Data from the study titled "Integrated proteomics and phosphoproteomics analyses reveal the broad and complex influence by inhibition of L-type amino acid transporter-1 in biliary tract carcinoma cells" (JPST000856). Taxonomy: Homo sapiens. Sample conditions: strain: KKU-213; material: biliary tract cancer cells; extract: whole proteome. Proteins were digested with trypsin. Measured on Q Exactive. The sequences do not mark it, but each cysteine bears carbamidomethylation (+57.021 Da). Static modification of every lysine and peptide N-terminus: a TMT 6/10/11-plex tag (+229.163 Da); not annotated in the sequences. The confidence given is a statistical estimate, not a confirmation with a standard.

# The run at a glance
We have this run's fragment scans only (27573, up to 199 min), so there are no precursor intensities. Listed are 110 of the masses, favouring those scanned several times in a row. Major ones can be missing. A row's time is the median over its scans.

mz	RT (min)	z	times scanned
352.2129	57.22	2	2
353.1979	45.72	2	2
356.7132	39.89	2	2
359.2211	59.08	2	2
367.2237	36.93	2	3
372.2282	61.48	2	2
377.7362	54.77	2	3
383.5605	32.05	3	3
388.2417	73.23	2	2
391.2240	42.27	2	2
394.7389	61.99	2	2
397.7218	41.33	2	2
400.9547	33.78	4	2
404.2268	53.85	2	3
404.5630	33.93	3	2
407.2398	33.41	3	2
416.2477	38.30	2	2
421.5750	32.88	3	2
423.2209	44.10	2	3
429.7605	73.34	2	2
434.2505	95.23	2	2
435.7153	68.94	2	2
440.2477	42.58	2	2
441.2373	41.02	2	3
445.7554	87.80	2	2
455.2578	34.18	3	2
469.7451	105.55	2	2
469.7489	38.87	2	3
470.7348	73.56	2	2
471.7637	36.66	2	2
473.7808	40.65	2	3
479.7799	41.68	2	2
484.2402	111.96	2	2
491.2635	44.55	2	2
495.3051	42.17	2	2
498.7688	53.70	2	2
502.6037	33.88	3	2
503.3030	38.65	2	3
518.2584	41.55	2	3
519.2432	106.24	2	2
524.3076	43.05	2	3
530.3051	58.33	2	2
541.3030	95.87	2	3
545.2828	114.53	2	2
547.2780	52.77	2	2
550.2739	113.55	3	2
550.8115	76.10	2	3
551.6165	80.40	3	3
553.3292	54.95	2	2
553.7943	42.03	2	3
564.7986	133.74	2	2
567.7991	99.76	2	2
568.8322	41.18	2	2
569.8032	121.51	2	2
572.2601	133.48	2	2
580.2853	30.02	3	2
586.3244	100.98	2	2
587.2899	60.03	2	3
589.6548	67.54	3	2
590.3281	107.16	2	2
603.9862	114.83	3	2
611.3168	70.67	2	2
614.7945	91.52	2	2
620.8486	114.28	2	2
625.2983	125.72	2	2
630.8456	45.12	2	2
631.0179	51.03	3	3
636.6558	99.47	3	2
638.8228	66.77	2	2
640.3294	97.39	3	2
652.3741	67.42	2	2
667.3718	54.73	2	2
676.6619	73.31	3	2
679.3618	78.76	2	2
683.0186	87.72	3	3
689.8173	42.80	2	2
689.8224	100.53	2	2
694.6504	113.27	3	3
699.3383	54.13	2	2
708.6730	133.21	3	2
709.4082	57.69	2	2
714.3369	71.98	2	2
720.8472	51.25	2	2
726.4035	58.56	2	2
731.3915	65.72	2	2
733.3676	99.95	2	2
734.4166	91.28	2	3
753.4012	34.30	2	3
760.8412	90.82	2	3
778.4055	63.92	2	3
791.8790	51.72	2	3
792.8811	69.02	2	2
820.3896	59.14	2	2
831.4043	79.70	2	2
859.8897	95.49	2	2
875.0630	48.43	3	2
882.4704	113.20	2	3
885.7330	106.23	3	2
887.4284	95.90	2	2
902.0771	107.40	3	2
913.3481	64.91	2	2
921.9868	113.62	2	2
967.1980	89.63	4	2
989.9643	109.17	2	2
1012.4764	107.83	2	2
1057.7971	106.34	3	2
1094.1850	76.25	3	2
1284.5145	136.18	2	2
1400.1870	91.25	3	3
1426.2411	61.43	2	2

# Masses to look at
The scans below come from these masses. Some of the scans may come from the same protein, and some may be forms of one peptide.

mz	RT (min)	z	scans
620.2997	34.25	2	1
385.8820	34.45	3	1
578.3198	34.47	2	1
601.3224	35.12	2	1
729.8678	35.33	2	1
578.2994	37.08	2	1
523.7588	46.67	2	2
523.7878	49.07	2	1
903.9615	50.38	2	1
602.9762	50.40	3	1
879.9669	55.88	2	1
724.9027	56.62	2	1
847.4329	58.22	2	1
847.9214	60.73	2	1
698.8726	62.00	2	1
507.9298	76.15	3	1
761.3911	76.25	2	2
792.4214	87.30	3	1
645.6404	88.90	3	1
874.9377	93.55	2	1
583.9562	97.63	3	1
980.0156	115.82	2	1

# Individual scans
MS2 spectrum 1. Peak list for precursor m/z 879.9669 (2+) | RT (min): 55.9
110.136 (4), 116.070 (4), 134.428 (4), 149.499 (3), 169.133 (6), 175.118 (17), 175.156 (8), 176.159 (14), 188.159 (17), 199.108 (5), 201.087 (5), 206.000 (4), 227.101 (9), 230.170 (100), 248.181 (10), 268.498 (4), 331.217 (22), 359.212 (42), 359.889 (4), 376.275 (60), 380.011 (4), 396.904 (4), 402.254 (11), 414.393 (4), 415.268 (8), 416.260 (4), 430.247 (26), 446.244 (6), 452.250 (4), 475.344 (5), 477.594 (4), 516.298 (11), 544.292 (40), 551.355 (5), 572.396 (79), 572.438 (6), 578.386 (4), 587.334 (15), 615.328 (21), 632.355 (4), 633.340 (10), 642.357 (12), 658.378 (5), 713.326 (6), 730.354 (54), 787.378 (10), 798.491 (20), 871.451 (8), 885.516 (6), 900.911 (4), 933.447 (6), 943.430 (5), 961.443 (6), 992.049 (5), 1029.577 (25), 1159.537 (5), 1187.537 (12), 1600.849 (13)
Peaks accounted for: 376.275 -> y1 +K, 475.344 -> y2 +V, 572.396 -> y3 +P, 798.491 -> y5 +PE, 885.516 -> y6 +S, 1029.577 -> y8 +GS, 359.212 -> b1 +E, 430.247 -> b2 +A, 544.292 -> b3 +N, 615.328 -> b4 +A, 730.354 -> b5 +N(deam), 787.378 -> b6 +G, 961.443 -> b8 +SS, 1187.537 -> b10 +PE, 713.326 -> b5-NH3, 943.430 -> b8-H2O, 331.217 -> a1, 402.254 -> a2, 516.298 -> a3, 587.334 -> a4, 933.447 -> a8, 1159.537 -> a10, 871.451 -> precursor-NH3++, 199.108 -> int PE-CO, 227.101 -> int PE, 230.170 -> intact tag
Peptide candidates:
- EANAN(deam)GSSPEPVK	high, 99%
From: MAP7 domain-containing protein 1 (MAP7D1, Q3KQU3)

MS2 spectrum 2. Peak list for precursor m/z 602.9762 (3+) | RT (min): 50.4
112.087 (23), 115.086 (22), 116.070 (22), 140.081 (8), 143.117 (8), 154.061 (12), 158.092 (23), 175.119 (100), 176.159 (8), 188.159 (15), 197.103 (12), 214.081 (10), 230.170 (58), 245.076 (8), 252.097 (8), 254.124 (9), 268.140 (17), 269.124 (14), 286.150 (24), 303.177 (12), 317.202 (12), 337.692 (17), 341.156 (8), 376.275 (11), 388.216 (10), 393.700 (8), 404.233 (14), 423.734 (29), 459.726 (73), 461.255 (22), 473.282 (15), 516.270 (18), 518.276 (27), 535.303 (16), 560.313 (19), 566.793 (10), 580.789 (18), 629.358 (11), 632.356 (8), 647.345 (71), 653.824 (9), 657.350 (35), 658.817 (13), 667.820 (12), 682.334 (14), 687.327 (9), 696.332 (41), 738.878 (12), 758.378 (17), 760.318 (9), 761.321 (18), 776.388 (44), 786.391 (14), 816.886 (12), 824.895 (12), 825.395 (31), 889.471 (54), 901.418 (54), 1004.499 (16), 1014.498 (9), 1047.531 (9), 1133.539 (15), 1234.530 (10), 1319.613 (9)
Peaks accounted for: 175.119 -> y1 +R, 303.177 -> y2 +Q, 473.282 -> y4 +GL, 560.313 -> y5 +S, 647.345 -> y6 +S, 776.388 -> y7 +E, 889.471 -> y8 +L, 1004.499 -> y9 +D, 1133.539 -> y10 +E, 317.202 -> b1 +S, 404.233 -> b2 +S, 461.255 -> b3 +G, 518.276 -> b4 +G, 337.692 -> b5++ +R, 459.726 -> b7++ +ED, 516.270 -> b8++ +L, 580.789 -> b9++ +E, 667.820 -> b11++ +SS, 696.332 -> b12++ +G, 158.092 -> y1-NH3, 286.150 -> y2-NH3, 758.378 -> y7-H2O, 657.350 -> b5-NH3, 786.391 -> b6-NH3, 393.700 -> b6-NH3++, 901.418 -> b7-NH3, 1014.498 -> b8-NH3, 658.817 -> b11-H2O++, 687.327 -> b12-H2O++, 245.076 -> int ED, 112.087 -> imm R-NH3, 230.170 -> intact tag
Peptide candidates:
- SSGGREDLESSGLQR	high, 99%
From: Jupiter microtubule associated homolog 1 (JPT1, Q9UK76)

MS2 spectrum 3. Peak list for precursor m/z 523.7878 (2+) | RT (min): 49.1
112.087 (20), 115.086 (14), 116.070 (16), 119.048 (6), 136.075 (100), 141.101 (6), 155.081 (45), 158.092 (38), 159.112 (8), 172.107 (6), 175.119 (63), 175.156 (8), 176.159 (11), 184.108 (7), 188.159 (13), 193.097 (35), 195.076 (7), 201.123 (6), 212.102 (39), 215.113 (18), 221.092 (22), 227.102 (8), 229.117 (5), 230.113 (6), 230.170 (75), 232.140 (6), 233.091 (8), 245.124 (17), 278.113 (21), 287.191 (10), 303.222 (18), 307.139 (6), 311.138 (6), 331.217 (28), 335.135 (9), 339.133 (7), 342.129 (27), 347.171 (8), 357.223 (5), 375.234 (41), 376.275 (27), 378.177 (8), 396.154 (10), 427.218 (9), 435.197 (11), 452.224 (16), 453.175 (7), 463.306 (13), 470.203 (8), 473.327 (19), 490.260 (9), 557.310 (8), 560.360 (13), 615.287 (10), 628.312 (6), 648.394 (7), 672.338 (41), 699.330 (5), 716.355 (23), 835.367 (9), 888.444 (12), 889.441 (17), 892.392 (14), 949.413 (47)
Peaks accounted for: 175.119 -> y1 +R, 375.234 -> y3 +LS, 490.260 -> y4 +D, 716.355 -> y6 +PE, 331.217 -> b1 +T, 557.310 -> b3 +PE, 672.338 -> b4 +D, 158.092 -> y1-NH3, 245.124 -> y2-NH3, 357.223 -> y3-H2O, 699.330 -> y6-NH3, 303.222 -> a1, 342.129 -> int PED, 112.087 -> imm R-NH3, 230.170 -> intact tag
Peptide candidates:
- TPEDLSR	fairly high, 90%
From: Mitotic spindle assembly checkpoint protein MAD1 (MAD1L1, Q9Y6D9)

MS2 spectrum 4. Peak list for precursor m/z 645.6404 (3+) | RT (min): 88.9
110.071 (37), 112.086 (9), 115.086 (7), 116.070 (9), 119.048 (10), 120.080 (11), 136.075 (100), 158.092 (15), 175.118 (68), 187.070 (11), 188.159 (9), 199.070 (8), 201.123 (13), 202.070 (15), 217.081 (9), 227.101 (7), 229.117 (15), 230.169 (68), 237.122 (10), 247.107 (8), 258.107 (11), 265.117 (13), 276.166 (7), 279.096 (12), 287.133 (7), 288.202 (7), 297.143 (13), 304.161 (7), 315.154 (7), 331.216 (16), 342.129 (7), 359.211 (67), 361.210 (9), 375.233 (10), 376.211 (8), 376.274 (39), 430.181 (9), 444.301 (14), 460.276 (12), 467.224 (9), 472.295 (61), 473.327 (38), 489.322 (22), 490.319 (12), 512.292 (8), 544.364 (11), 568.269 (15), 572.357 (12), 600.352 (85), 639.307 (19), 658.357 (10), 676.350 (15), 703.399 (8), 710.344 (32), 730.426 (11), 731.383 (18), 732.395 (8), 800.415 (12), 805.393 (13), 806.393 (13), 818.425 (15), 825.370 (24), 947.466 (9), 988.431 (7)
Peaks accounted for: 175.118 -> y1 +R, 304.161 -> y2 +E, 467.224 -> y3 +Y, 568.269 -> y4 +T, 639.307 -> y5 +A, 710.344 -> y6 +A, 825.370 -> y7 +D, 988.431 -> y8 +Y, 359.211 -> b1 +E, 472.295 -> b2 +I, 600.352 -> b3 +Q, 818.425 -> b5 +MS, 947.466 -> b6 +E, 158.092 -> y1-NH3, 287.133 -> y2-NH3, 800.415 -> b5-H2O, 331.216 -> a1, 444.301 -> a2, 572.357 -> a3, 187.070 -> int DA, 199.070 -> int SE-H2O, 217.081 -> int SE, 237.122 -> int TY-CO, 247.107 -> int TY-H2O, 258.107 -> int DAA, 265.117 -> int TY, 279.096 -> int YD, 112.086 -> imm R-NH3, 136.075 -> imm Y, 230.169 -> intact tag
Peptide candidates:
- EIQMSEYDAATYER	high, 99%
From: von Willebrand factor A domain-containing protein 8 (VWA8, A3KMH1)

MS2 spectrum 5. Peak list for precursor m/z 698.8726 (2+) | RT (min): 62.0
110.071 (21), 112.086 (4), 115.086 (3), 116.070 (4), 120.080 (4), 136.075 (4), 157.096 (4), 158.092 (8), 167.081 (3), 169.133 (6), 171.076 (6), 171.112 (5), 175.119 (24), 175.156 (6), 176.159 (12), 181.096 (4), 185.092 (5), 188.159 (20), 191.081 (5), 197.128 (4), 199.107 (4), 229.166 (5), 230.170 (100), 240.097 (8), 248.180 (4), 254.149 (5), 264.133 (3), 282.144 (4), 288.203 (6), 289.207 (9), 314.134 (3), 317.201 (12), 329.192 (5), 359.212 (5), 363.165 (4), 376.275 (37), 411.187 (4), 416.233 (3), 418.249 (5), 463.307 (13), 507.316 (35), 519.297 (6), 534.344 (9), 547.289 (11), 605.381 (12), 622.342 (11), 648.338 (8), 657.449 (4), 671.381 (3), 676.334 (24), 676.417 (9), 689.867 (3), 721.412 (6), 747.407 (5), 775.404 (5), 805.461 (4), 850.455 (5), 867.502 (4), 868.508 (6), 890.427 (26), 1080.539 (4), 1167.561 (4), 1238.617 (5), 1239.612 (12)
Peaks accounted for: 376.275 -> y1 +K, 507.316 -> y2 +M, 622.342 -> y3 +D, 721.412 -> y4 +V, 850.455 -> y5 +E, 1080.539 -> y7 +TE, 317.201 -> b1 +S, 418.249 -> b2 +T, 547.289 -> b3 +E, 676.334 -> b4 +E, 775.404 -> b5 +V, 890.427 -> b6 +D, 289.207 -> a1, 519.297 -> a3, 648.338 -> a4, 747.407 -> a5, 689.867 -> precursor-H2O++, 230.170 -> intact tag
Peptide candidates:
- STEEVDMK	high, 99%
From: Ubiquitin carboxyl-terminal hydrolase 16 (USP16, Q9Y5T5)

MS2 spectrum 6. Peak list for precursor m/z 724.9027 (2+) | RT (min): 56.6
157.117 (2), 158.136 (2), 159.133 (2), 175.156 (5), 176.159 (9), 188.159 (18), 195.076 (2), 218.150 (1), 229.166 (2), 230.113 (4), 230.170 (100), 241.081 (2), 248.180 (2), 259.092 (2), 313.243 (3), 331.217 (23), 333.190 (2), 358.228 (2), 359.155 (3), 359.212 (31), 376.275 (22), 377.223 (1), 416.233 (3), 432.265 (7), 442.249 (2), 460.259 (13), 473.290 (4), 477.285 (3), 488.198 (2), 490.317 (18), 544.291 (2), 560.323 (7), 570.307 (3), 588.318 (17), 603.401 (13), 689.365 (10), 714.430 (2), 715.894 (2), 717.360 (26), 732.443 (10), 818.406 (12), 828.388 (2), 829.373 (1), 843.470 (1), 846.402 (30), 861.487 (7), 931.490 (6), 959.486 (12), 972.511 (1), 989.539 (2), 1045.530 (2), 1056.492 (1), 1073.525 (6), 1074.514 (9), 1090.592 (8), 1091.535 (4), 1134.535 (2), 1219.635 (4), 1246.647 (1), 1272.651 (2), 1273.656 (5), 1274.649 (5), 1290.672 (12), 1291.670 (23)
Peaks accounted for: 376.275 -> y1 +K, 490.317 -> y2 +N, 603.401 -> y3 +L, 732.443 -> y4 +E, 861.487 -> y5 +E, 989.539 -> y6 +Q, 1090.592 -> y7 +T, 359.212 -> b1 +E, 460.259 -> b2 +T, 588.318 -> b3 +Q, 717.360 -> b4 +E, 846.402 -> b5 +E, 959.486 -> b6 +L, 1073.525 -> b7 +N, 473.290 -> y2-NH3, 714.430 -> y4-H2O, 843.470 -> y5-H2O, 972.511 -> y6-NH3, 442.249 -> b2-H2O, 570.307 -> b3-H2O, 828.388 -> b5-H2O, 829.373 -> b5-NH3, 331.217 -> a1, 432.265 -> a2, 560.323 -> a3, 689.365 -> a4, 818.406 -> a5, 931.490 -> a6, 1045.530 -> a7, 715.894 -> precursor-H2O++, 230.113 -> int TQ, 241.081 -> int EE-H2O, 259.092 -> int EE, 359.155 -> int TQE, 488.198 -> int TQEE, 230.170 -> intact tag
Peptide candidates:
- ETQEELNK	high, 99%
From: Golgin subfamily A member 5 (GOLGA5, Q8TBA6)

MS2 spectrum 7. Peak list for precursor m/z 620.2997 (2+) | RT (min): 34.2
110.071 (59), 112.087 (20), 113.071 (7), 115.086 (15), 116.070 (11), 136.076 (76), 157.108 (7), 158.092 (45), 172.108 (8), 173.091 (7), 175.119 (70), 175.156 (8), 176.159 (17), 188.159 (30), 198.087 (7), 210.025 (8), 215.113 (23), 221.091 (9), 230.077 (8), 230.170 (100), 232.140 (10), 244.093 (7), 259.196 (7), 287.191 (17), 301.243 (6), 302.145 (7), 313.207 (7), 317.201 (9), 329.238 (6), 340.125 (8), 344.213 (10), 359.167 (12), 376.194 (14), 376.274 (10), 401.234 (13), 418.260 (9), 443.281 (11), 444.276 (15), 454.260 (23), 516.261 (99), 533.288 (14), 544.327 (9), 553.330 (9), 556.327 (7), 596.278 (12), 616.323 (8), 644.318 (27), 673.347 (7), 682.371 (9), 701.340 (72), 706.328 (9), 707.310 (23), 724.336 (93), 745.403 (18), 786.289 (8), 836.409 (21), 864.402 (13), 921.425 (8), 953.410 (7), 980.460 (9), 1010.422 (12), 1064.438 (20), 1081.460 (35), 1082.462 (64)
Peaks accounted for: 175.119 -> y1 +R, 232.140 -> y2 +G, 376.194 -> y4 +GS, 596.278 -> y6 +GY, 724.336 -> y7 +Q, 953.410 -> y10 +GGD, 287.191 -> b1 +G, 344.213 -> b2 +G, 401.234 -> b3 +G, 516.261 -> b4 +D, 644.318 -> b5 +Q, 701.340 -> b6 +G, 864.402 -> b7 +Y, 921.425 -> b8 +G, 157.108 -> y1-H2O, 158.092 -> y1-NH3, 215.113 -> y2-NH3, 302.145 -> y3-NH3, 359.167 -> y4-NH3, 706.328 -> y7-H2O, 707.310 -> y7-NH3, 259.196 -> a1, 616.323 -> a5, 673.347 -> a6, 836.409 -> a7, 221.091 -> int GY, 230.077 -> int GGD, 244.093 -> int DQ, 112.087 -> imm R-NH3, 136.076 -> imm Y, 230.170 -> intact tag
Peptide candidates:
- GGGDQGYGSGR	high, 99%
From: RNA-binding protein 3 (RBM3, P98179)

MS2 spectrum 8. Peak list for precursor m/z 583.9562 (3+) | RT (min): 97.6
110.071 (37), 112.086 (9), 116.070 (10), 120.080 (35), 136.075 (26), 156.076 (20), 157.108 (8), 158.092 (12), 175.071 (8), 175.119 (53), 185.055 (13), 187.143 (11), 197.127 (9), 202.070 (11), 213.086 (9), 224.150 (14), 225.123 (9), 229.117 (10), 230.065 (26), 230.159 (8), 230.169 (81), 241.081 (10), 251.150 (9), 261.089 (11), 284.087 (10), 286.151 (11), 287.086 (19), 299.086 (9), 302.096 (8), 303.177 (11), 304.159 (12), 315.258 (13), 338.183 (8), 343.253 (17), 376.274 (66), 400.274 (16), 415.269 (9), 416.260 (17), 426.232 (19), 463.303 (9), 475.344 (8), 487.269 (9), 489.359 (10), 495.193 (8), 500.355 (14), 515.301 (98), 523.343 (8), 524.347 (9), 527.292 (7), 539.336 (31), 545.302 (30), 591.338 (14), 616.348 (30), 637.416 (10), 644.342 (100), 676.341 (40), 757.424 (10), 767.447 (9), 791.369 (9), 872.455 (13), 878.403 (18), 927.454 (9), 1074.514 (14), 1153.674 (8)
Peaks accounted for: 175.119 -> y1 +R, 303.177 -> y2 +Q, 416.260 -> y3 +L, 545.302 -> y4 +E, 676.341 -> y5 +M, 791.369 -> y6 +N(deam), 878.403 -> y7 +S, 343.253 -> b1 +I, 400.274 -> b2 +G, 515.301 -> b3 +D, 644.342 -> b4 +E, 757.424 -> b5 +L, 872.455 -> b6 +D, 1074.514 -> b8 +SN(deam), 157.108 -> y1-H2O, 158.092 -> y1-NH3, 286.151 -> y2-NH3, 527.292 -> y4-H2O, 315.258 -> a1, 616.348 -> a4, 229.117 -> int LD, 261.089 -> int ME, 284.087 -> int GDE-H2O, 302.096 -> int GDE, 112.086 -> imm R-NH3, 230.169 -> intact tag
Peptide candidates:
- IGDELDSN(deam)MELQR	high, 99%
From: Apoptosis regulator BAX (BAX, Q07812)

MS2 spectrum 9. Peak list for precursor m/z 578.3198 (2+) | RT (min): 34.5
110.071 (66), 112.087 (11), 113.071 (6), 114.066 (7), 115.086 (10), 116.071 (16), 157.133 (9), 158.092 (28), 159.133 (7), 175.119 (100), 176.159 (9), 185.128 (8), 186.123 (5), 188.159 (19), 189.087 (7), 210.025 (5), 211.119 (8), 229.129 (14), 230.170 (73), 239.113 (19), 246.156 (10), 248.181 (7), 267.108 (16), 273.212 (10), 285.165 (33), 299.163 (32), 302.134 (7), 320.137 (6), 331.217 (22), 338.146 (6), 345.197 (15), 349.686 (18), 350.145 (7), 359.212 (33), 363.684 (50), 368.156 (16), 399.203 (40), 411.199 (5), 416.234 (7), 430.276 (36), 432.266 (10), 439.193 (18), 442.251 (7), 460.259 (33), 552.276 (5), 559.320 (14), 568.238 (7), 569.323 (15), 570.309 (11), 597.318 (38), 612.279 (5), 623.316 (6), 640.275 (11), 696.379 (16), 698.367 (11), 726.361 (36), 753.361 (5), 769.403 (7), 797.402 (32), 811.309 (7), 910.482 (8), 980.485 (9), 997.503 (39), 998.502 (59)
Peaks accounted for: 175.119 -> y1 +R, 246.156 -> y2 +A, 430.276 -> y4 +AL, 559.320 -> y5 +E, 696.379 -> y6 +H, 359.212 -> b1 +E, 460.259 -> b2 +T, 597.318 -> b3 +H, 726.361 -> b4 +E, 363.684 -> b4++, 797.402 -> b5 +A, 399.203 -> b5++, 910.482 -> b6 +L, 158.092 -> y1-NH3, 229.129 -> y2-NH3, 442.251 -> b2-H2O, 331.217 -> a1, 432.266 -> a2, 698.367 -> a4, 769.403 -> a5, 157.133 -> int AL-CO, 185.128 -> int AL, 211.119 -> int TH-CO, 239.113 -> int TH, 267.108 -> int HE, 320.137 -> int HEA-H2O, 338.146 -> int HEA, 350.145 -> int THE-H2O, 368.156 -> int THE, 439.193 -> int THEA, 110.071 -> imm H, 112.087 -> imm R-NH3, 230.170 -> intact tag
Peptide candidates:
- ETHEALAR	high, 99%
From: Mitotic spindle assembly checkpoint protein MAD1 (MAD1L1, Q9Y6D9)

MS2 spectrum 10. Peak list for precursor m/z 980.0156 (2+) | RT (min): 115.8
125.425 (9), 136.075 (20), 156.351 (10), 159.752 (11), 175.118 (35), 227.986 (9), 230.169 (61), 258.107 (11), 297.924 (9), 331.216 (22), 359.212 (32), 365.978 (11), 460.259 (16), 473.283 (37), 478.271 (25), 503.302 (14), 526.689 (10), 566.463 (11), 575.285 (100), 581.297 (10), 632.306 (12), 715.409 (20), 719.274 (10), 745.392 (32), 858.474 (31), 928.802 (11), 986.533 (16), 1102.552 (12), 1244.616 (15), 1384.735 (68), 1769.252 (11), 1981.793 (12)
Peaks accounted for: 175.118 -> y1 +R, 473.283 -> y4 +GLQ, 715.409 -> y6 +LE, 1384.735 -> y12, 359.212 -> b1 +E, 460.259 -> b2 +T, 575.285 -> b3 +N(deam), 632.306 -> b4 +G, 745.392 -> b5 +L, 858.474 -> b6 +L, 986.533 -> b7 +Q, 1244.616 -> b9 +EE, 331.216 -> a1, 258.107 -> int QE, 230.169 -> intact tag
Peptide candidates:
- ETN(deam)GLLQEELEGLQR	high, 99%
From: Mitotic spindle assembly checkpoint protein MAD1 (MAD1L1, Q9Y6D9)

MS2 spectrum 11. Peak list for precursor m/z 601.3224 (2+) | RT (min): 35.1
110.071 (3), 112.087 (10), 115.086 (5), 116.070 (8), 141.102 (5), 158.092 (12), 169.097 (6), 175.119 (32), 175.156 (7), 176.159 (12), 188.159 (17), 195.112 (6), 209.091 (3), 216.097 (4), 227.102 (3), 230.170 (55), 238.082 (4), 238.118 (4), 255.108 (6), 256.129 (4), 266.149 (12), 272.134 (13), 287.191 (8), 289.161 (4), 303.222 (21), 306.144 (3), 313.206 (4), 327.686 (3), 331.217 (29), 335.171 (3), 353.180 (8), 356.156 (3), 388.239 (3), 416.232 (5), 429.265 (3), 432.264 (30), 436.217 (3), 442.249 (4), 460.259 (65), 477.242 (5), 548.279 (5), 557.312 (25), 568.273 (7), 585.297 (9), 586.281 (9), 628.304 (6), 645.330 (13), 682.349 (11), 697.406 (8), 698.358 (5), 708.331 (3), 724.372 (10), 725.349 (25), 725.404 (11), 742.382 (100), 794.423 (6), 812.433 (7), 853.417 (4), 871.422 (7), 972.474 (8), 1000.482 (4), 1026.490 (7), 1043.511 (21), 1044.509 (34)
Peaks accounted for: 175.119 -> y1 +R, 289.161 -> y2 +N, 477.242 -> y4 +ST, 548.279 -> y5 +A, 645.330 -> y6 +P, 742.382 -> y7 +P, 871.422 -> y8 +E, 436.217 -> y8++, 331.217 -> b1 +T, 460.259 -> b2 +E, 557.312 -> b3 +P, 725.404 -> b5 +PA, 812.433 -> b6 +S, 158.092 -> y1-NH3, 272.134 -> y2-NH3, 628.304 -> y6-NH3, 724.372 -> y7-H2O, 725.349 -> y7-NH3, 853.417 -> y8-H2O, 442.249 -> b2-H2O, 794.423 -> b6-H2O, 303.222 -> a1, 432.264 -> a2, 697.406 -> a5, 141.102 -> int PA-CO, 169.097 -> int PA, 195.112 -> int PP, 209.091 -> int EP-H2O, 216.097 -> int TN, 227.102 -> int EP, 238.118 -> int PAS-H2O, 256.129 -> int PAS, 266.149 -> int PPA, 353.180 -> int PPAS, 568.273 -> int PPASTN, 112.087 -> imm R-NH3, 230.170 -> intact tag
Peptide candidates:
- TEPPASTNR	high, 99%
From: Fibronectin type-III domain-containing protein 3A (FNDC3A, Q9Y2H6)

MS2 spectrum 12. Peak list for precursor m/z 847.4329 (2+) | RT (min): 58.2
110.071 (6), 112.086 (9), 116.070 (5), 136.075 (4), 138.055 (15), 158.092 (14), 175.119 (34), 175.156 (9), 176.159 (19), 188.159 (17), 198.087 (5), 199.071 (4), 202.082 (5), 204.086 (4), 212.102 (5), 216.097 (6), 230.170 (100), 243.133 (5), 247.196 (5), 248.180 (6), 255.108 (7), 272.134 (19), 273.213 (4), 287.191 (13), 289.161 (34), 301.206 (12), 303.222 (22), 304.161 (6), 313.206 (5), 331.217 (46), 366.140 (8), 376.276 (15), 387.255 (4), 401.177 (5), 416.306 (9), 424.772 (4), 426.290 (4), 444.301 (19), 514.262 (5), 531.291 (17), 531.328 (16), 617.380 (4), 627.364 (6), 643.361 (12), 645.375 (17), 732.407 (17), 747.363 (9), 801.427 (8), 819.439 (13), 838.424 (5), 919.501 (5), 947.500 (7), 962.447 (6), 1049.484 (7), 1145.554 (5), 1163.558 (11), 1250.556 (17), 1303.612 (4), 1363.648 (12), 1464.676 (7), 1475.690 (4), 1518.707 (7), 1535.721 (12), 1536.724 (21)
Peaks accounted for: 175.119 -> y1 +R, 289.161 -> y2 +N, 531.291 -> y4 +LE, 747.363 -> y6 +SE, 962.447 -> y8 +SQ, 1049.484 -> y9 +S, 1250.556 -> y11 +SN, 1363.648 -> y12 +L, 331.217 -> b1 +T, 444.301 -> b2 +L, 531.328 -> b3 +S, 645.375 -> b4 +N, 732.407 -> b5 +S, 819.439 -> b6 +S, 947.500 -> b7 +Q, 158.092 -> y1-NH3, 272.134 -> y2-NH3, 401.177 -> y3-NH3, 514.262 -> y4-NH3, 426.290 -> b2-H2O, 627.364 -> b4-H2O, 801.427 -> b6-H2O, 1145.554 -> b9-H2O, 303.222 -> a1, 416.306 -> a2, 617.380 -> a4, 919.501 -> a7, 838.424 -> precursor-H2O++, 198.087 -> int SQ-H2O, 202.082 -> int SN, 216.097 -> int SQ, 243.133 -> int EL, 112.086 -> imm R-NH3, 230.170 -> intact tag
Peptide candidates:
- TLSNSSQSELENR	high, 99%
From: Golgin subfamily A member 5 (GOLGA5, Q8TBA6)

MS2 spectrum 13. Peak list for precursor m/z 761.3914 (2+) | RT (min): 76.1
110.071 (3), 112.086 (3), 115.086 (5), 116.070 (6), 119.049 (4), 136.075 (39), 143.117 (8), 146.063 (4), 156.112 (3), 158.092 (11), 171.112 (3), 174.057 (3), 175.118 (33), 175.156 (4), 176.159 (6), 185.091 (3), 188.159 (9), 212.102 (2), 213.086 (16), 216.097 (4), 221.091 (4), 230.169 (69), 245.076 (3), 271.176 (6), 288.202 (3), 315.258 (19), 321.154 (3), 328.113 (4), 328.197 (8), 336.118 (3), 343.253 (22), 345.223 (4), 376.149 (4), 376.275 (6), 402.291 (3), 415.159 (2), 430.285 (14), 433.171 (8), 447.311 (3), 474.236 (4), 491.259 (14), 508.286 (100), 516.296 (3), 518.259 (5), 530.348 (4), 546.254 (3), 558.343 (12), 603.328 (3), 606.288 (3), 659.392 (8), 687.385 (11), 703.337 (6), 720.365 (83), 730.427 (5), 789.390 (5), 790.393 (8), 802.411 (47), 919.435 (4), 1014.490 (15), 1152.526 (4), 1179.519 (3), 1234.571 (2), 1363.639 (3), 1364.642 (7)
Peaks accounted for: 175.118 -> y1 +R, 288.202 -> y2 +I, 345.223 -> y3 +G, 508.286 -> y4 +Y, 720.365 -> y6 +PD, 1179.519 -> y10, 343.253 -> b1 +L, 430.285 -> b2 +S, 558.343 -> b3 +Q, 687.385 -> b4 +E, 802.411 -> b5 +D, 1014.490 -> b7 +PD, 1234.571 -> b9 +YG, 158.092 -> y1-NH3, 271.176 -> y2-NH3, 328.197 -> y3-NH3, 491.259 -> y4-NH3, 606.288 -> y5-NH3, 703.337 -> y6-NH3, 315.258 -> a1, 402.291 -> a2, 530.348 -> a3, 659.392 -> a4, 143.117 -> int GI-CO, 171.112 -> int GI, 185.091 -> int DP-CO, 213.086 -> int DP, 216.097 -> int SQ, 221.091 -> int YG, 245.076 -> int ED, 328.113 -> int DPD, 336.118 -> int DYG, 376.149 -> int PDY, 433.171 -> int PDYG, 546.254 -> int PDYGI, 112.086 -> imm R-NH3, 136.075 -> imm Y, 230.169 -> intact tag
Peptide candidates:
- LSQEDPDYGIR	high, 99%
From: Catalase (CAT, P04040)

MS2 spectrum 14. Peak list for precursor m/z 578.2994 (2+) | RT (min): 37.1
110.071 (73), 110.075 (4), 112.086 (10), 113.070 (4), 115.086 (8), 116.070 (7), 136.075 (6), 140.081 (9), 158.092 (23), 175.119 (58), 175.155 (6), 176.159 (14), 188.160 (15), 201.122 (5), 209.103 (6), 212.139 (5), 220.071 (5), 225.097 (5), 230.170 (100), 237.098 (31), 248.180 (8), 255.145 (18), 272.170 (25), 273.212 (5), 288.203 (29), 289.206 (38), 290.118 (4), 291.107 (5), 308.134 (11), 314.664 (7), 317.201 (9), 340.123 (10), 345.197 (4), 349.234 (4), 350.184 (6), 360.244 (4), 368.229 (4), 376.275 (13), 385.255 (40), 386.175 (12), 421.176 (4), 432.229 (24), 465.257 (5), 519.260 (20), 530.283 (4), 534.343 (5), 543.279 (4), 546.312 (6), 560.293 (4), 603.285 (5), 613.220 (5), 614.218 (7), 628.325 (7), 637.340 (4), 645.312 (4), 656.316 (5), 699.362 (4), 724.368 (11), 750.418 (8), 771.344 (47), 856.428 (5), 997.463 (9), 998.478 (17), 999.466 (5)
Peaks accounted for: 175.119 -> y1 +R, 272.170 -> y2 +P, 385.255 -> y3 +I, 637.340 -> y5 +HD, 724.368 -> y6 +S, 317.201 -> b1 +S, 432.229 -> b2 +D, 519.260 -> b3 +S, 656.316 -> b4 +H, 771.344 -> b5 +D, 386.175 -> b5++, 158.092 -> y1-NH3, 255.145 -> y2-NH3, 368.229 -> y3-NH3, 289.206 -> a1, 628.325 -> a4, 225.097 -> int SH, 340.123 -> int DSH, 110.071 -> imm H, 112.086 -> imm R-NH3, 230.170 -> intact tag
Peptide candidates:
- SDSHDIPR	high, 99%
From: Heme A synthase COX15 (COX15, Q7KZN9)

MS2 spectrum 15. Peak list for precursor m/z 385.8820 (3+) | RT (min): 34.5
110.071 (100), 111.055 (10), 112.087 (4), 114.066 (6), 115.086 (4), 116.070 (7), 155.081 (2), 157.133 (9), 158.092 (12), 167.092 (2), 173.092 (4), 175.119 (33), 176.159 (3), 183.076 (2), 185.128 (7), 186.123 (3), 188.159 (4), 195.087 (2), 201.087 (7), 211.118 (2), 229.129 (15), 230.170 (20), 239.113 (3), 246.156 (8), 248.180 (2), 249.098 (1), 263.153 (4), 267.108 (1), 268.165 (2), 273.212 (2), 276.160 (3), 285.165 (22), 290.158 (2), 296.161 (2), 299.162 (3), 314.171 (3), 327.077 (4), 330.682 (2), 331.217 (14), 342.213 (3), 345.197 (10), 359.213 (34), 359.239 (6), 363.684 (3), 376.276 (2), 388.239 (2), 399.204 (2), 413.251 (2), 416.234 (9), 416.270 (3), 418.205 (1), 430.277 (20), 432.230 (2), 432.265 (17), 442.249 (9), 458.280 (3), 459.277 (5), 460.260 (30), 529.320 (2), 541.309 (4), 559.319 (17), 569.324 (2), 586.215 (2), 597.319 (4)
The same neutral mass as scan 9, in a different charge state and at about the same time. Recurring here: that scan's b2, b3, b4++, b5++, y1, y2, y4 and y5.
Peaks accounted for: 175.119 -> y1 +R, 246.156 -> y2 +A, 359.239 -> y3 +L, 430.277 -> y4 +A, 559.319 -> y5 +E, 359.213 -> b1 +E, 460.260 -> b2 +T, 597.319 -> b3 +H, 299.162 -> b3++, 363.684 -> b4++ +E, 399.204 -> b5++ +A, 158.092 -> y1-NH3, 229.129 -> y2-NH3, 342.213 -> y3-NH3, 413.251 -> y4-NH3, 541.309 -> y5-H2O, 442.249 -> b2-H2O, 290.158 -> b3-H2O++, 331.217 -> a1, 432.265 -> a2, 569.324 -> a3, 157.133 -> int AL-CO, 173.092 -> int EA-CO, 183.076 -> int EA-H2O, 185.128 -> int AL, 201.087 -> int EA, 211.118 -> int TH-CO, 239.113 -> int TH, 249.098 -> int HE-H2O, 267.108 -> int HE, 296.161 -> int EAL-H2O, 314.171 -> int EAL, 110.071 -> imm H, 112.087 -> imm R-NH3, 230.170 -> intact tag
Peptide candidates:
- ETHEALAR	high, 99%
From: Mitotic spindle assembly checkpoint protein MAD1 (MAD1L1, Q9Y6D9)

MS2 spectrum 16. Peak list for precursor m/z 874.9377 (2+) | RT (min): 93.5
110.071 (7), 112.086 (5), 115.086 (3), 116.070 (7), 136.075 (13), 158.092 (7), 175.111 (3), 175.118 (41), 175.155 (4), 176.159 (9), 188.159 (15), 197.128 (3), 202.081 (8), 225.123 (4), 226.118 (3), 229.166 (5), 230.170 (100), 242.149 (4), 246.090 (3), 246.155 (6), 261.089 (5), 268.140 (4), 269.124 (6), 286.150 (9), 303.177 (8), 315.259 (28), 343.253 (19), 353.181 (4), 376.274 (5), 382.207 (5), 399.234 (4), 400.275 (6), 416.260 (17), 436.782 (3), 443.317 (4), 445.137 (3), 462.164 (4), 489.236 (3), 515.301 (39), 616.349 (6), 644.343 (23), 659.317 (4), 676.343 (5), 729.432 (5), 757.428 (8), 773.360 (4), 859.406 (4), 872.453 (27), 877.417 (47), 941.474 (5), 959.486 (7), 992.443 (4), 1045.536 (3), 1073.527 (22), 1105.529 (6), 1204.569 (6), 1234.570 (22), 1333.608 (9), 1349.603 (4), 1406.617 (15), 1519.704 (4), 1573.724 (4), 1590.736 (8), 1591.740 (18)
Relative to scan 8, this peptide measures about 0.99 Da lighter. Recurring here: scan 8's b3, b4, b5, b6, y1, y2, y3 and y5. Shifted by that mass: scan 8's b8 to 1073.527, y7 to 877.417.
Peaks accounted for: 175.118 -> y1 +R, 303.177 -> y2 +Q, 416.260 -> y3 +L, 676.343 -> y5 +ME, 877.417 -> y7 +SN, 992.443 -> y8 +D, 1105.529 -> y9 +L, 1234.570 -> y10 +E, 1349.603 -> y11 +D, 1406.617 -> y12 +G, 343.253 -> b1 +I, 400.275 -> b2 +G, 515.301 -> b3 +D, 644.343 -> b4 +E, 757.428 -> b5 +L, 872.453 -> b6 +D, 959.486 -> b7 +S, 1073.527 -> b8 +N, 1204.569 -> b9 +M, 1333.608 -> b10 +E, 158.092 -> y1-NH3, 286.150 -> y2-NH3, 399.234 -> y3-NH3, 659.317 -> y5-NH3, 773.360 -> y6-NH3, 859.406 -> y7-H2O, 941.474 -> b7-H2O, 315.259 -> a1, 616.349 -> a4, 729.432 -> a5, 1045.536 -> a8, 202.081 -> int SN, 242.149 -> int LQ, 246.090 -> int NM, 261.089 -> int ME, 462.164 -> int SNME, 112.086 -> imm R-NH3, 230.170 -> intact tag
Peptide candidates:
- IGDELDSNMELQR	high, 99%
From: Apoptosis regulator BAX (BAX, Q07812)

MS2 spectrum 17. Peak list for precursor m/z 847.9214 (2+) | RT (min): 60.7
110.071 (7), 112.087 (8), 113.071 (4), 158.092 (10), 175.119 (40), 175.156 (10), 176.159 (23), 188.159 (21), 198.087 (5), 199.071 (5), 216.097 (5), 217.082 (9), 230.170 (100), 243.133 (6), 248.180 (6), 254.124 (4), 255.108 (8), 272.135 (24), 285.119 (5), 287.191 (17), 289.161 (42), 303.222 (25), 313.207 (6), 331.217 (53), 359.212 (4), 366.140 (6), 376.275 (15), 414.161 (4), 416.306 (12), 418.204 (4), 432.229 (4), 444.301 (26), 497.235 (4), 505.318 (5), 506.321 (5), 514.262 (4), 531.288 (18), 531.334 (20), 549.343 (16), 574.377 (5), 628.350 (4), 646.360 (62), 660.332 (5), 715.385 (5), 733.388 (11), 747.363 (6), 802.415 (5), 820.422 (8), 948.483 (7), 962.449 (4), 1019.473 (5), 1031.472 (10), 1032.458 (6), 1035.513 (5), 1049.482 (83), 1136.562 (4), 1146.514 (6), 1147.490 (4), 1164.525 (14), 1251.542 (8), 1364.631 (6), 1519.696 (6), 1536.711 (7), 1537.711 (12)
Relative to scan 12, this peptide measures about 0.98 Da heavier. Shared peaks include scan 12's b2, b3, y1, y2, y4, y6, y8 and y9. Moved by the same mass: that scan's b4 to 646.360, b5 to 733.388, b6 to 820.422, b7 to 948.483, y11 to 1251.542.
Peaks accounted for: 175.119 -> y1 +R, 289.161 -> y2 +N, 418.204 -> y3 +E, 531.288 -> y4 +L, 660.332 -> y5 +E, 747.363 -> y6 +S, 962.449 -> y8 +SQ, 1049.482 -> y9 +S, 1251.542 -> y11 +SN(deam), 1364.631 -> y12 +L, 331.217 -> b1 +T, 444.301 -> b2 +L, 531.334 -> b3 +S, 646.360 -> b4 +N(deam), 733.388 -> b5 +S, 820.422 -> b6 +S, 948.483 -> b7 +Q, 1035.513 -> b8 +S, 158.092 -> y1-NH3, 272.135 -> y2-NH3, 514.262 -> y4-NH3, 1031.472 -> y9-H2O, 1032.458 -> y9-NH3, 1147.490 -> y10-NH3, 628.350 -> b4-H2O, 715.385 -> b5-H2O, 802.415 -> b6-H2O, 303.222 -> a1, 416.306 -> a2, 198.087 -> int SQ-H2O, 199.071 -> int SE-H2O, 216.097 -> int SQ, 217.082 -> int SE, 243.133 -> int EL, 112.087 -> imm R-NH3, 230.170 -> intact tag
Peptide candidates:
- TLSN(deam)SSQSELENR	high, 99%
From: Golgin subfamily A member 5 (GOLGA5, Q8TBA6)

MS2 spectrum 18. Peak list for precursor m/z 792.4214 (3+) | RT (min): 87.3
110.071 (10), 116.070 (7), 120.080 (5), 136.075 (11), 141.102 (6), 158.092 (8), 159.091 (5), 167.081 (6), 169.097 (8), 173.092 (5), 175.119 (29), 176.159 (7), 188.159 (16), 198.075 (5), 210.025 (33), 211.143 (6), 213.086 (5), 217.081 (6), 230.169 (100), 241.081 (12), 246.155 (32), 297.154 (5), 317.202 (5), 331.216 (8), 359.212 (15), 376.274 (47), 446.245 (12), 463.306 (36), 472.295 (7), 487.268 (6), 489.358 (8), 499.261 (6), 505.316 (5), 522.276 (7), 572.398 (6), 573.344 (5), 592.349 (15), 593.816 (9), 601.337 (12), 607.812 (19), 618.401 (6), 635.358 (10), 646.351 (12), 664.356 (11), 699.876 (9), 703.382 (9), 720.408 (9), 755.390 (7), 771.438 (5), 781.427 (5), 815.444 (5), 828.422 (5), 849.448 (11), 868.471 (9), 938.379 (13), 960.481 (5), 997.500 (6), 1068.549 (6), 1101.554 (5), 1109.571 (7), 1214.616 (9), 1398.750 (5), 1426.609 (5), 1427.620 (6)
Peaks accounted for: 376.274 -> y1 +K, 463.306 -> y2 +S, 592.349 -> y3 +E, 720.408 -> y4 +Q, 849.448 -> y5 +E, 359.212 -> b1 +E, 487.268 -> b2 +Q, 1214.616 -> b8, 607.812 -> b8++, 664.356 -> b9++ +L, 1398.750 -> b10 +A, 699.876 -> b10++, 828.422 -> b12++ +QE, 703.382 -> y4-NH3, 960.481 -> y6-NH3, 755.390 -> b4-NH3, 868.471 -> b5-NH3, 499.261 -> b6-NH3++, 1068.549 -> b7-NH3, 331.216 -> a1, 230.169 -> intact tag
Peptide candidates:
- EQERLEAELAQEQESK	high, 99%
From: Serine/threonine-protein kinase MRCK gamma (CDC42BPG, Q6DT37)

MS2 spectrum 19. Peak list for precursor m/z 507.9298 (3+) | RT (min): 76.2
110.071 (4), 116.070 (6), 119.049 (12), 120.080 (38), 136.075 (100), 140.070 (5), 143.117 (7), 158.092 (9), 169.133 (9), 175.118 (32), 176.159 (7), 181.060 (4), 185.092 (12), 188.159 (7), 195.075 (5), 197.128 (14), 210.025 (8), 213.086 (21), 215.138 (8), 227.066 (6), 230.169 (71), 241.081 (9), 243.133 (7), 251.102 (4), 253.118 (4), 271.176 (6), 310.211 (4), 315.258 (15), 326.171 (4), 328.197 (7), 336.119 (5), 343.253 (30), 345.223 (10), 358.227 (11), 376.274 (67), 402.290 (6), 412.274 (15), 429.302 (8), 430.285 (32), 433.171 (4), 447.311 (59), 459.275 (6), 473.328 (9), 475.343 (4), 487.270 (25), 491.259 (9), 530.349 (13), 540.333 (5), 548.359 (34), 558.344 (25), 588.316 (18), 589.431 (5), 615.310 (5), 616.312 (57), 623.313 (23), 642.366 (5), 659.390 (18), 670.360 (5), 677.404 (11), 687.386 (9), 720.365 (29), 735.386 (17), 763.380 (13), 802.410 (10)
Same neutral mass as scan 13, in a different charge state and at about the same time. Shared peaks include that scan's b1, b2, b3, b4, b5, y1, y3 and y6.
Peaks accounted for: 175.118 -> y1 +R, 345.223 -> y3 +GI, 623.313 -> y5 +DY, 720.365 -> y6 +P, 343.253 -> b1 +L, 430.285 -> b2 +S, 558.344 -> b3 +Q, 687.386 -> b4 +E, 802.410 -> b5 +D, 158.092 -> y1-NH3, 271.176 -> y2-NH3, 328.197 -> y3-NH3, 491.259 -> y4-NH3, 412.274 -> b2-H2O, 540.333 -> b3-H2O, 670.360 -> b4-NH3, 315.258 -> a1, 402.290 -> a2, 530.349 -> a3, 659.390 -> a4, 336.119 -> int DYG, 433.171 -> int PDYG, 136.075 -> imm Y, 230.169 -> intact tag
Peptide candidates:
- LSQEDPDYGIR	high, 99%
From: Catalase (CAT, P04040)

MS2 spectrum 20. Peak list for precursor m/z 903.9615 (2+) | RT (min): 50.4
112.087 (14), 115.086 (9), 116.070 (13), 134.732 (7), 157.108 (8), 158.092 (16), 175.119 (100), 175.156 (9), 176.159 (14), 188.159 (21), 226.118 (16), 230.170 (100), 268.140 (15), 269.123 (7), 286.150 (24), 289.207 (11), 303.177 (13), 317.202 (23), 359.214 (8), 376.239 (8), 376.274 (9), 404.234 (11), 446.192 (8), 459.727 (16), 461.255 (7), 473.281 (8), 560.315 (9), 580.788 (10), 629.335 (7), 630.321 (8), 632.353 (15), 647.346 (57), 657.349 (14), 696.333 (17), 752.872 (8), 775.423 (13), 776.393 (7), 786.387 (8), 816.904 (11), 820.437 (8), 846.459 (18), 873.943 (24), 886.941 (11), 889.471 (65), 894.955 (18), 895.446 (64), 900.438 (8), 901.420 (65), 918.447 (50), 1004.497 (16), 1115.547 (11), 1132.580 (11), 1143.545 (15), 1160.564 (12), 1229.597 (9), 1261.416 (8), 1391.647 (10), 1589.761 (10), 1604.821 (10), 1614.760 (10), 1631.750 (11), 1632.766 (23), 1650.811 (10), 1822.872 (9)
The same neutral mass as scan 2, at another charge and at about the same time. Recurring here: scan 2's y1, y2, y4, y5, y6, y7, y8 and y9.
Peaks accounted for: 175.119 -> y1 +R, 303.177 -> y2 +Q, 473.281 -> y4 +GL, 560.315 -> y5 +S, 647.346 -> y6 +S, 776.393 -> y7 +E, 889.471 -> y8 +L, 1004.497 -> y9 +D, 317.202 -> b1 +S, 404.234 -> b2 +S, 461.255 -> b3 +G, 918.447 -> b7, 459.727 -> b7++, 1160.564 -> b9 +LE, 580.788 -> b9++, 1391.647 -> b12 +SSG, 696.333 -> b12++, 752.872 -> b13++ +L, 816.904 -> b14++ +Q, 157.108 -> y1-H2O, 158.092 -> y1-NH3, 286.150 -> y2-NH3, 629.335 -> y6-H2O, 630.321 -> y6-NH3, 657.349 -> b5-NH3, 786.387 -> b6-NH3, 900.438 -> b7-H2O, 901.420 -> b7-NH3, 1143.545 -> b9-NH3, 1229.597 -> b10-H2O, 289.207 -> a1, 376.239 -> a2, 1132.580 -> a9, 894.955 -> precursor-H2O++, 895.446 -> precursor-NH3++, 112.087 -> imm R-NH3, 230.170 -> intact tag
Peptide candidates:
- SSGGREDLESSGLQR	high, 99%
From: Jupiter microtubule associated homolog 1 (JPT1, Q9UK76)

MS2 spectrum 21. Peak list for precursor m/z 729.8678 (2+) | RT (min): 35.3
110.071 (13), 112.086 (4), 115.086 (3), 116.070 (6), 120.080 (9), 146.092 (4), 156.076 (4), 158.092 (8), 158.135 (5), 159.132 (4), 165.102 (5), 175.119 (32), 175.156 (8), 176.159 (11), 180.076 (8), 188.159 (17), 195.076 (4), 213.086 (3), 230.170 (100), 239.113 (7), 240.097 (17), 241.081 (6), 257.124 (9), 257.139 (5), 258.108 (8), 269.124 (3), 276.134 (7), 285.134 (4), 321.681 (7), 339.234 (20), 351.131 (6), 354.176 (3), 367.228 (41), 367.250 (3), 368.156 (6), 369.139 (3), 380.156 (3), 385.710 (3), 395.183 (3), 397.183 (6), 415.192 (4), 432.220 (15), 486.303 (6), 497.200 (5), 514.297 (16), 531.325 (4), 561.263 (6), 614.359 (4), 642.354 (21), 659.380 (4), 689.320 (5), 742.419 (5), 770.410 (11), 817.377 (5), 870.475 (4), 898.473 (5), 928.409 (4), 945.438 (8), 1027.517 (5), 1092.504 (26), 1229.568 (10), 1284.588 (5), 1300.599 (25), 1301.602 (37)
Peaks accounted for: 175.119 -> y1 +R, 432.220 -> y3 +QE, 561.263 -> y4 +E, 689.320 -> y5 +Q, 817.377 -> y6 +Q, 945.438 -> y7 +Q, 1092.504 -> y8 +F, 367.228 -> b1 +H, 514.297 -> b2 +F, 642.354 -> b3 +Q, 770.410 -> b4 +Q, 385.710 -> b4++, 898.473 -> b5 +Q, 1027.517 -> b6 +E, 158.092 -> y1-NH3, 415.192 -> y3-NH3, 928.409 -> y7-NH3, 339.234 -> a1, 486.303 -> a2, 614.359 -> a3, 742.419 -> a4, 870.475 -> a5, 240.097 -> int QE-H2O, 257.124 -> int QQ, 258.108 -> int QE, 276.134 -> int FQ, 110.071 -> imm H, 112.086 -> imm R-NH3, 120.080 -> imm F, 230.170 -> intact tag
Peptide candidates:
- HFQQQEQER	high, 99%
From: MAP7 domain-containing protein 1 (MAP7D1, Q3KQU3)

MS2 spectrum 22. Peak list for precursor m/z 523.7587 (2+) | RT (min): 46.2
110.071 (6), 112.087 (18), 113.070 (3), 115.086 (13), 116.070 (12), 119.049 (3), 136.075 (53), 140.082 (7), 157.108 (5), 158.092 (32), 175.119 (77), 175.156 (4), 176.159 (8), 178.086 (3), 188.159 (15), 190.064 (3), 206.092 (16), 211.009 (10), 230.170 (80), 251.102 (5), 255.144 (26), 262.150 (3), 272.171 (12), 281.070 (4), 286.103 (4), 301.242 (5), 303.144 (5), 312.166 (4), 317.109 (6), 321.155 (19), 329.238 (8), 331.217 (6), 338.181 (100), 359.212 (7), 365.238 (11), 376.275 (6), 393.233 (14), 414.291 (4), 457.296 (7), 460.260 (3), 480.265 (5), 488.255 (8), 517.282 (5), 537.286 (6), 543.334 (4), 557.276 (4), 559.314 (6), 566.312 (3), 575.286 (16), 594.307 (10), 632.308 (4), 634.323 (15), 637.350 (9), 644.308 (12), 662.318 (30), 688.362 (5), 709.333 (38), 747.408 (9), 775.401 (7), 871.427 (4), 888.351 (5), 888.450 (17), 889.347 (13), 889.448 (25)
Peaks accounted for: 175.119 -> y1 +R, 338.181 -> y2 +Y, 393.233 -> b1 +Y, 480.265 -> b2 +S, 537.286 -> b3 +G, 594.307 -> b4 +G, 709.333 -> b5 +N(deam), 157.108 -> y1-H2O, 158.092 -> y1-NH3, 321.155 -> y2-NH3, 365.238 -> a1, 566.312 -> a4, 317.109 -> int SGGN(deam), 112.087 -> imm R-NH3, 136.075 -> imm Y, 230.170 -> intact tag
Peptide candidates:
- YSGGN(deam)YR	high, 99%
From: RNA-binding protein 3 (RBM3, P98179)

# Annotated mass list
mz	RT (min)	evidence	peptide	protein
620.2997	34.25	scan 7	GGGDQGYGSGR	RBM3
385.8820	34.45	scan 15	ETHEALAR	MAD1L1
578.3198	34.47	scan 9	ETHEALAR	MAD1L1
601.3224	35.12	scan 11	TEPPASTNR	FNDC3A
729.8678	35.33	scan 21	HFQQQEQER	MAP7D1
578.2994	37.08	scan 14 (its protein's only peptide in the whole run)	SDSHDIPR	COX15 (rests on one peptide)
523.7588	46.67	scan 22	YSGGN(deam)YR	RBM3
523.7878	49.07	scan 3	TPEDLSR	MAD1L1
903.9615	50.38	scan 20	SSGGREDLESSGLQR	JPT1
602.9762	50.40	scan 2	SSGGREDLESSGLQR	JPT1
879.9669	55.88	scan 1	EANAN(deam)GSSPEPVK	MAP7D1
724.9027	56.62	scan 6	ETQEELNK	GOLGA5
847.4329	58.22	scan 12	TLSNSSQSELENR	GOLGA5
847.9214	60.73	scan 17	TLSN(deam)SSQSELENR	GOLGA5
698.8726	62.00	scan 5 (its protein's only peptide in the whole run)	STEEVDMK	USP16 (rests on one peptide)
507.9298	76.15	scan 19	LSQEDPDYGIR	CAT
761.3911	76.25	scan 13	LSQEDPDYGIR	CAT
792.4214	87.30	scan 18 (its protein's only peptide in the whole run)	EQERLEAELAQEQESK	CDC42BPG (rests on one peptide)
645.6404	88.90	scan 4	EIQMSEYDAATYER	VWA8
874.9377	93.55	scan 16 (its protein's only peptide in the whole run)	IGDELDSNMELQR	BAX (rests on one peptide)
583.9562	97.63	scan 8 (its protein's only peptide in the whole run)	IGDELDSN(deam)MELQR	BAX (rests on one peptide)
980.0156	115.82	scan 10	ETN(deam)GLLQEELEGLQR	MAD1L1

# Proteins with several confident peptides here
- Scans 1 and 21: 2 peptides of MAP7 domain-containing protein 1 (MAP7D1, Q3KQU3). These scans cover residues 697-705 and 735-747 of its 841 residues.
- Scans 3, 9, 10 and 15: 3 peptides of Mitotic spindle assembly checkpoint protein MAD1 (MAD1L1, Q9Y6D9). These scans cover residues 274-288, 330-336 and 388-395 of its 718 residues.
- Scans 6, 12 and 17: 2 peptides of Golgin subfamily A member 5 (GOLGA5, Q8TBA6). These scans cover residues 254-261 and 578-590 of its 731 residues.
- Scans 7 and 22: 2 peptides of RNA-binding protein 3 (RBM3, P98179). These scans cover residues 106-116 and 146-152 of its 157 residues.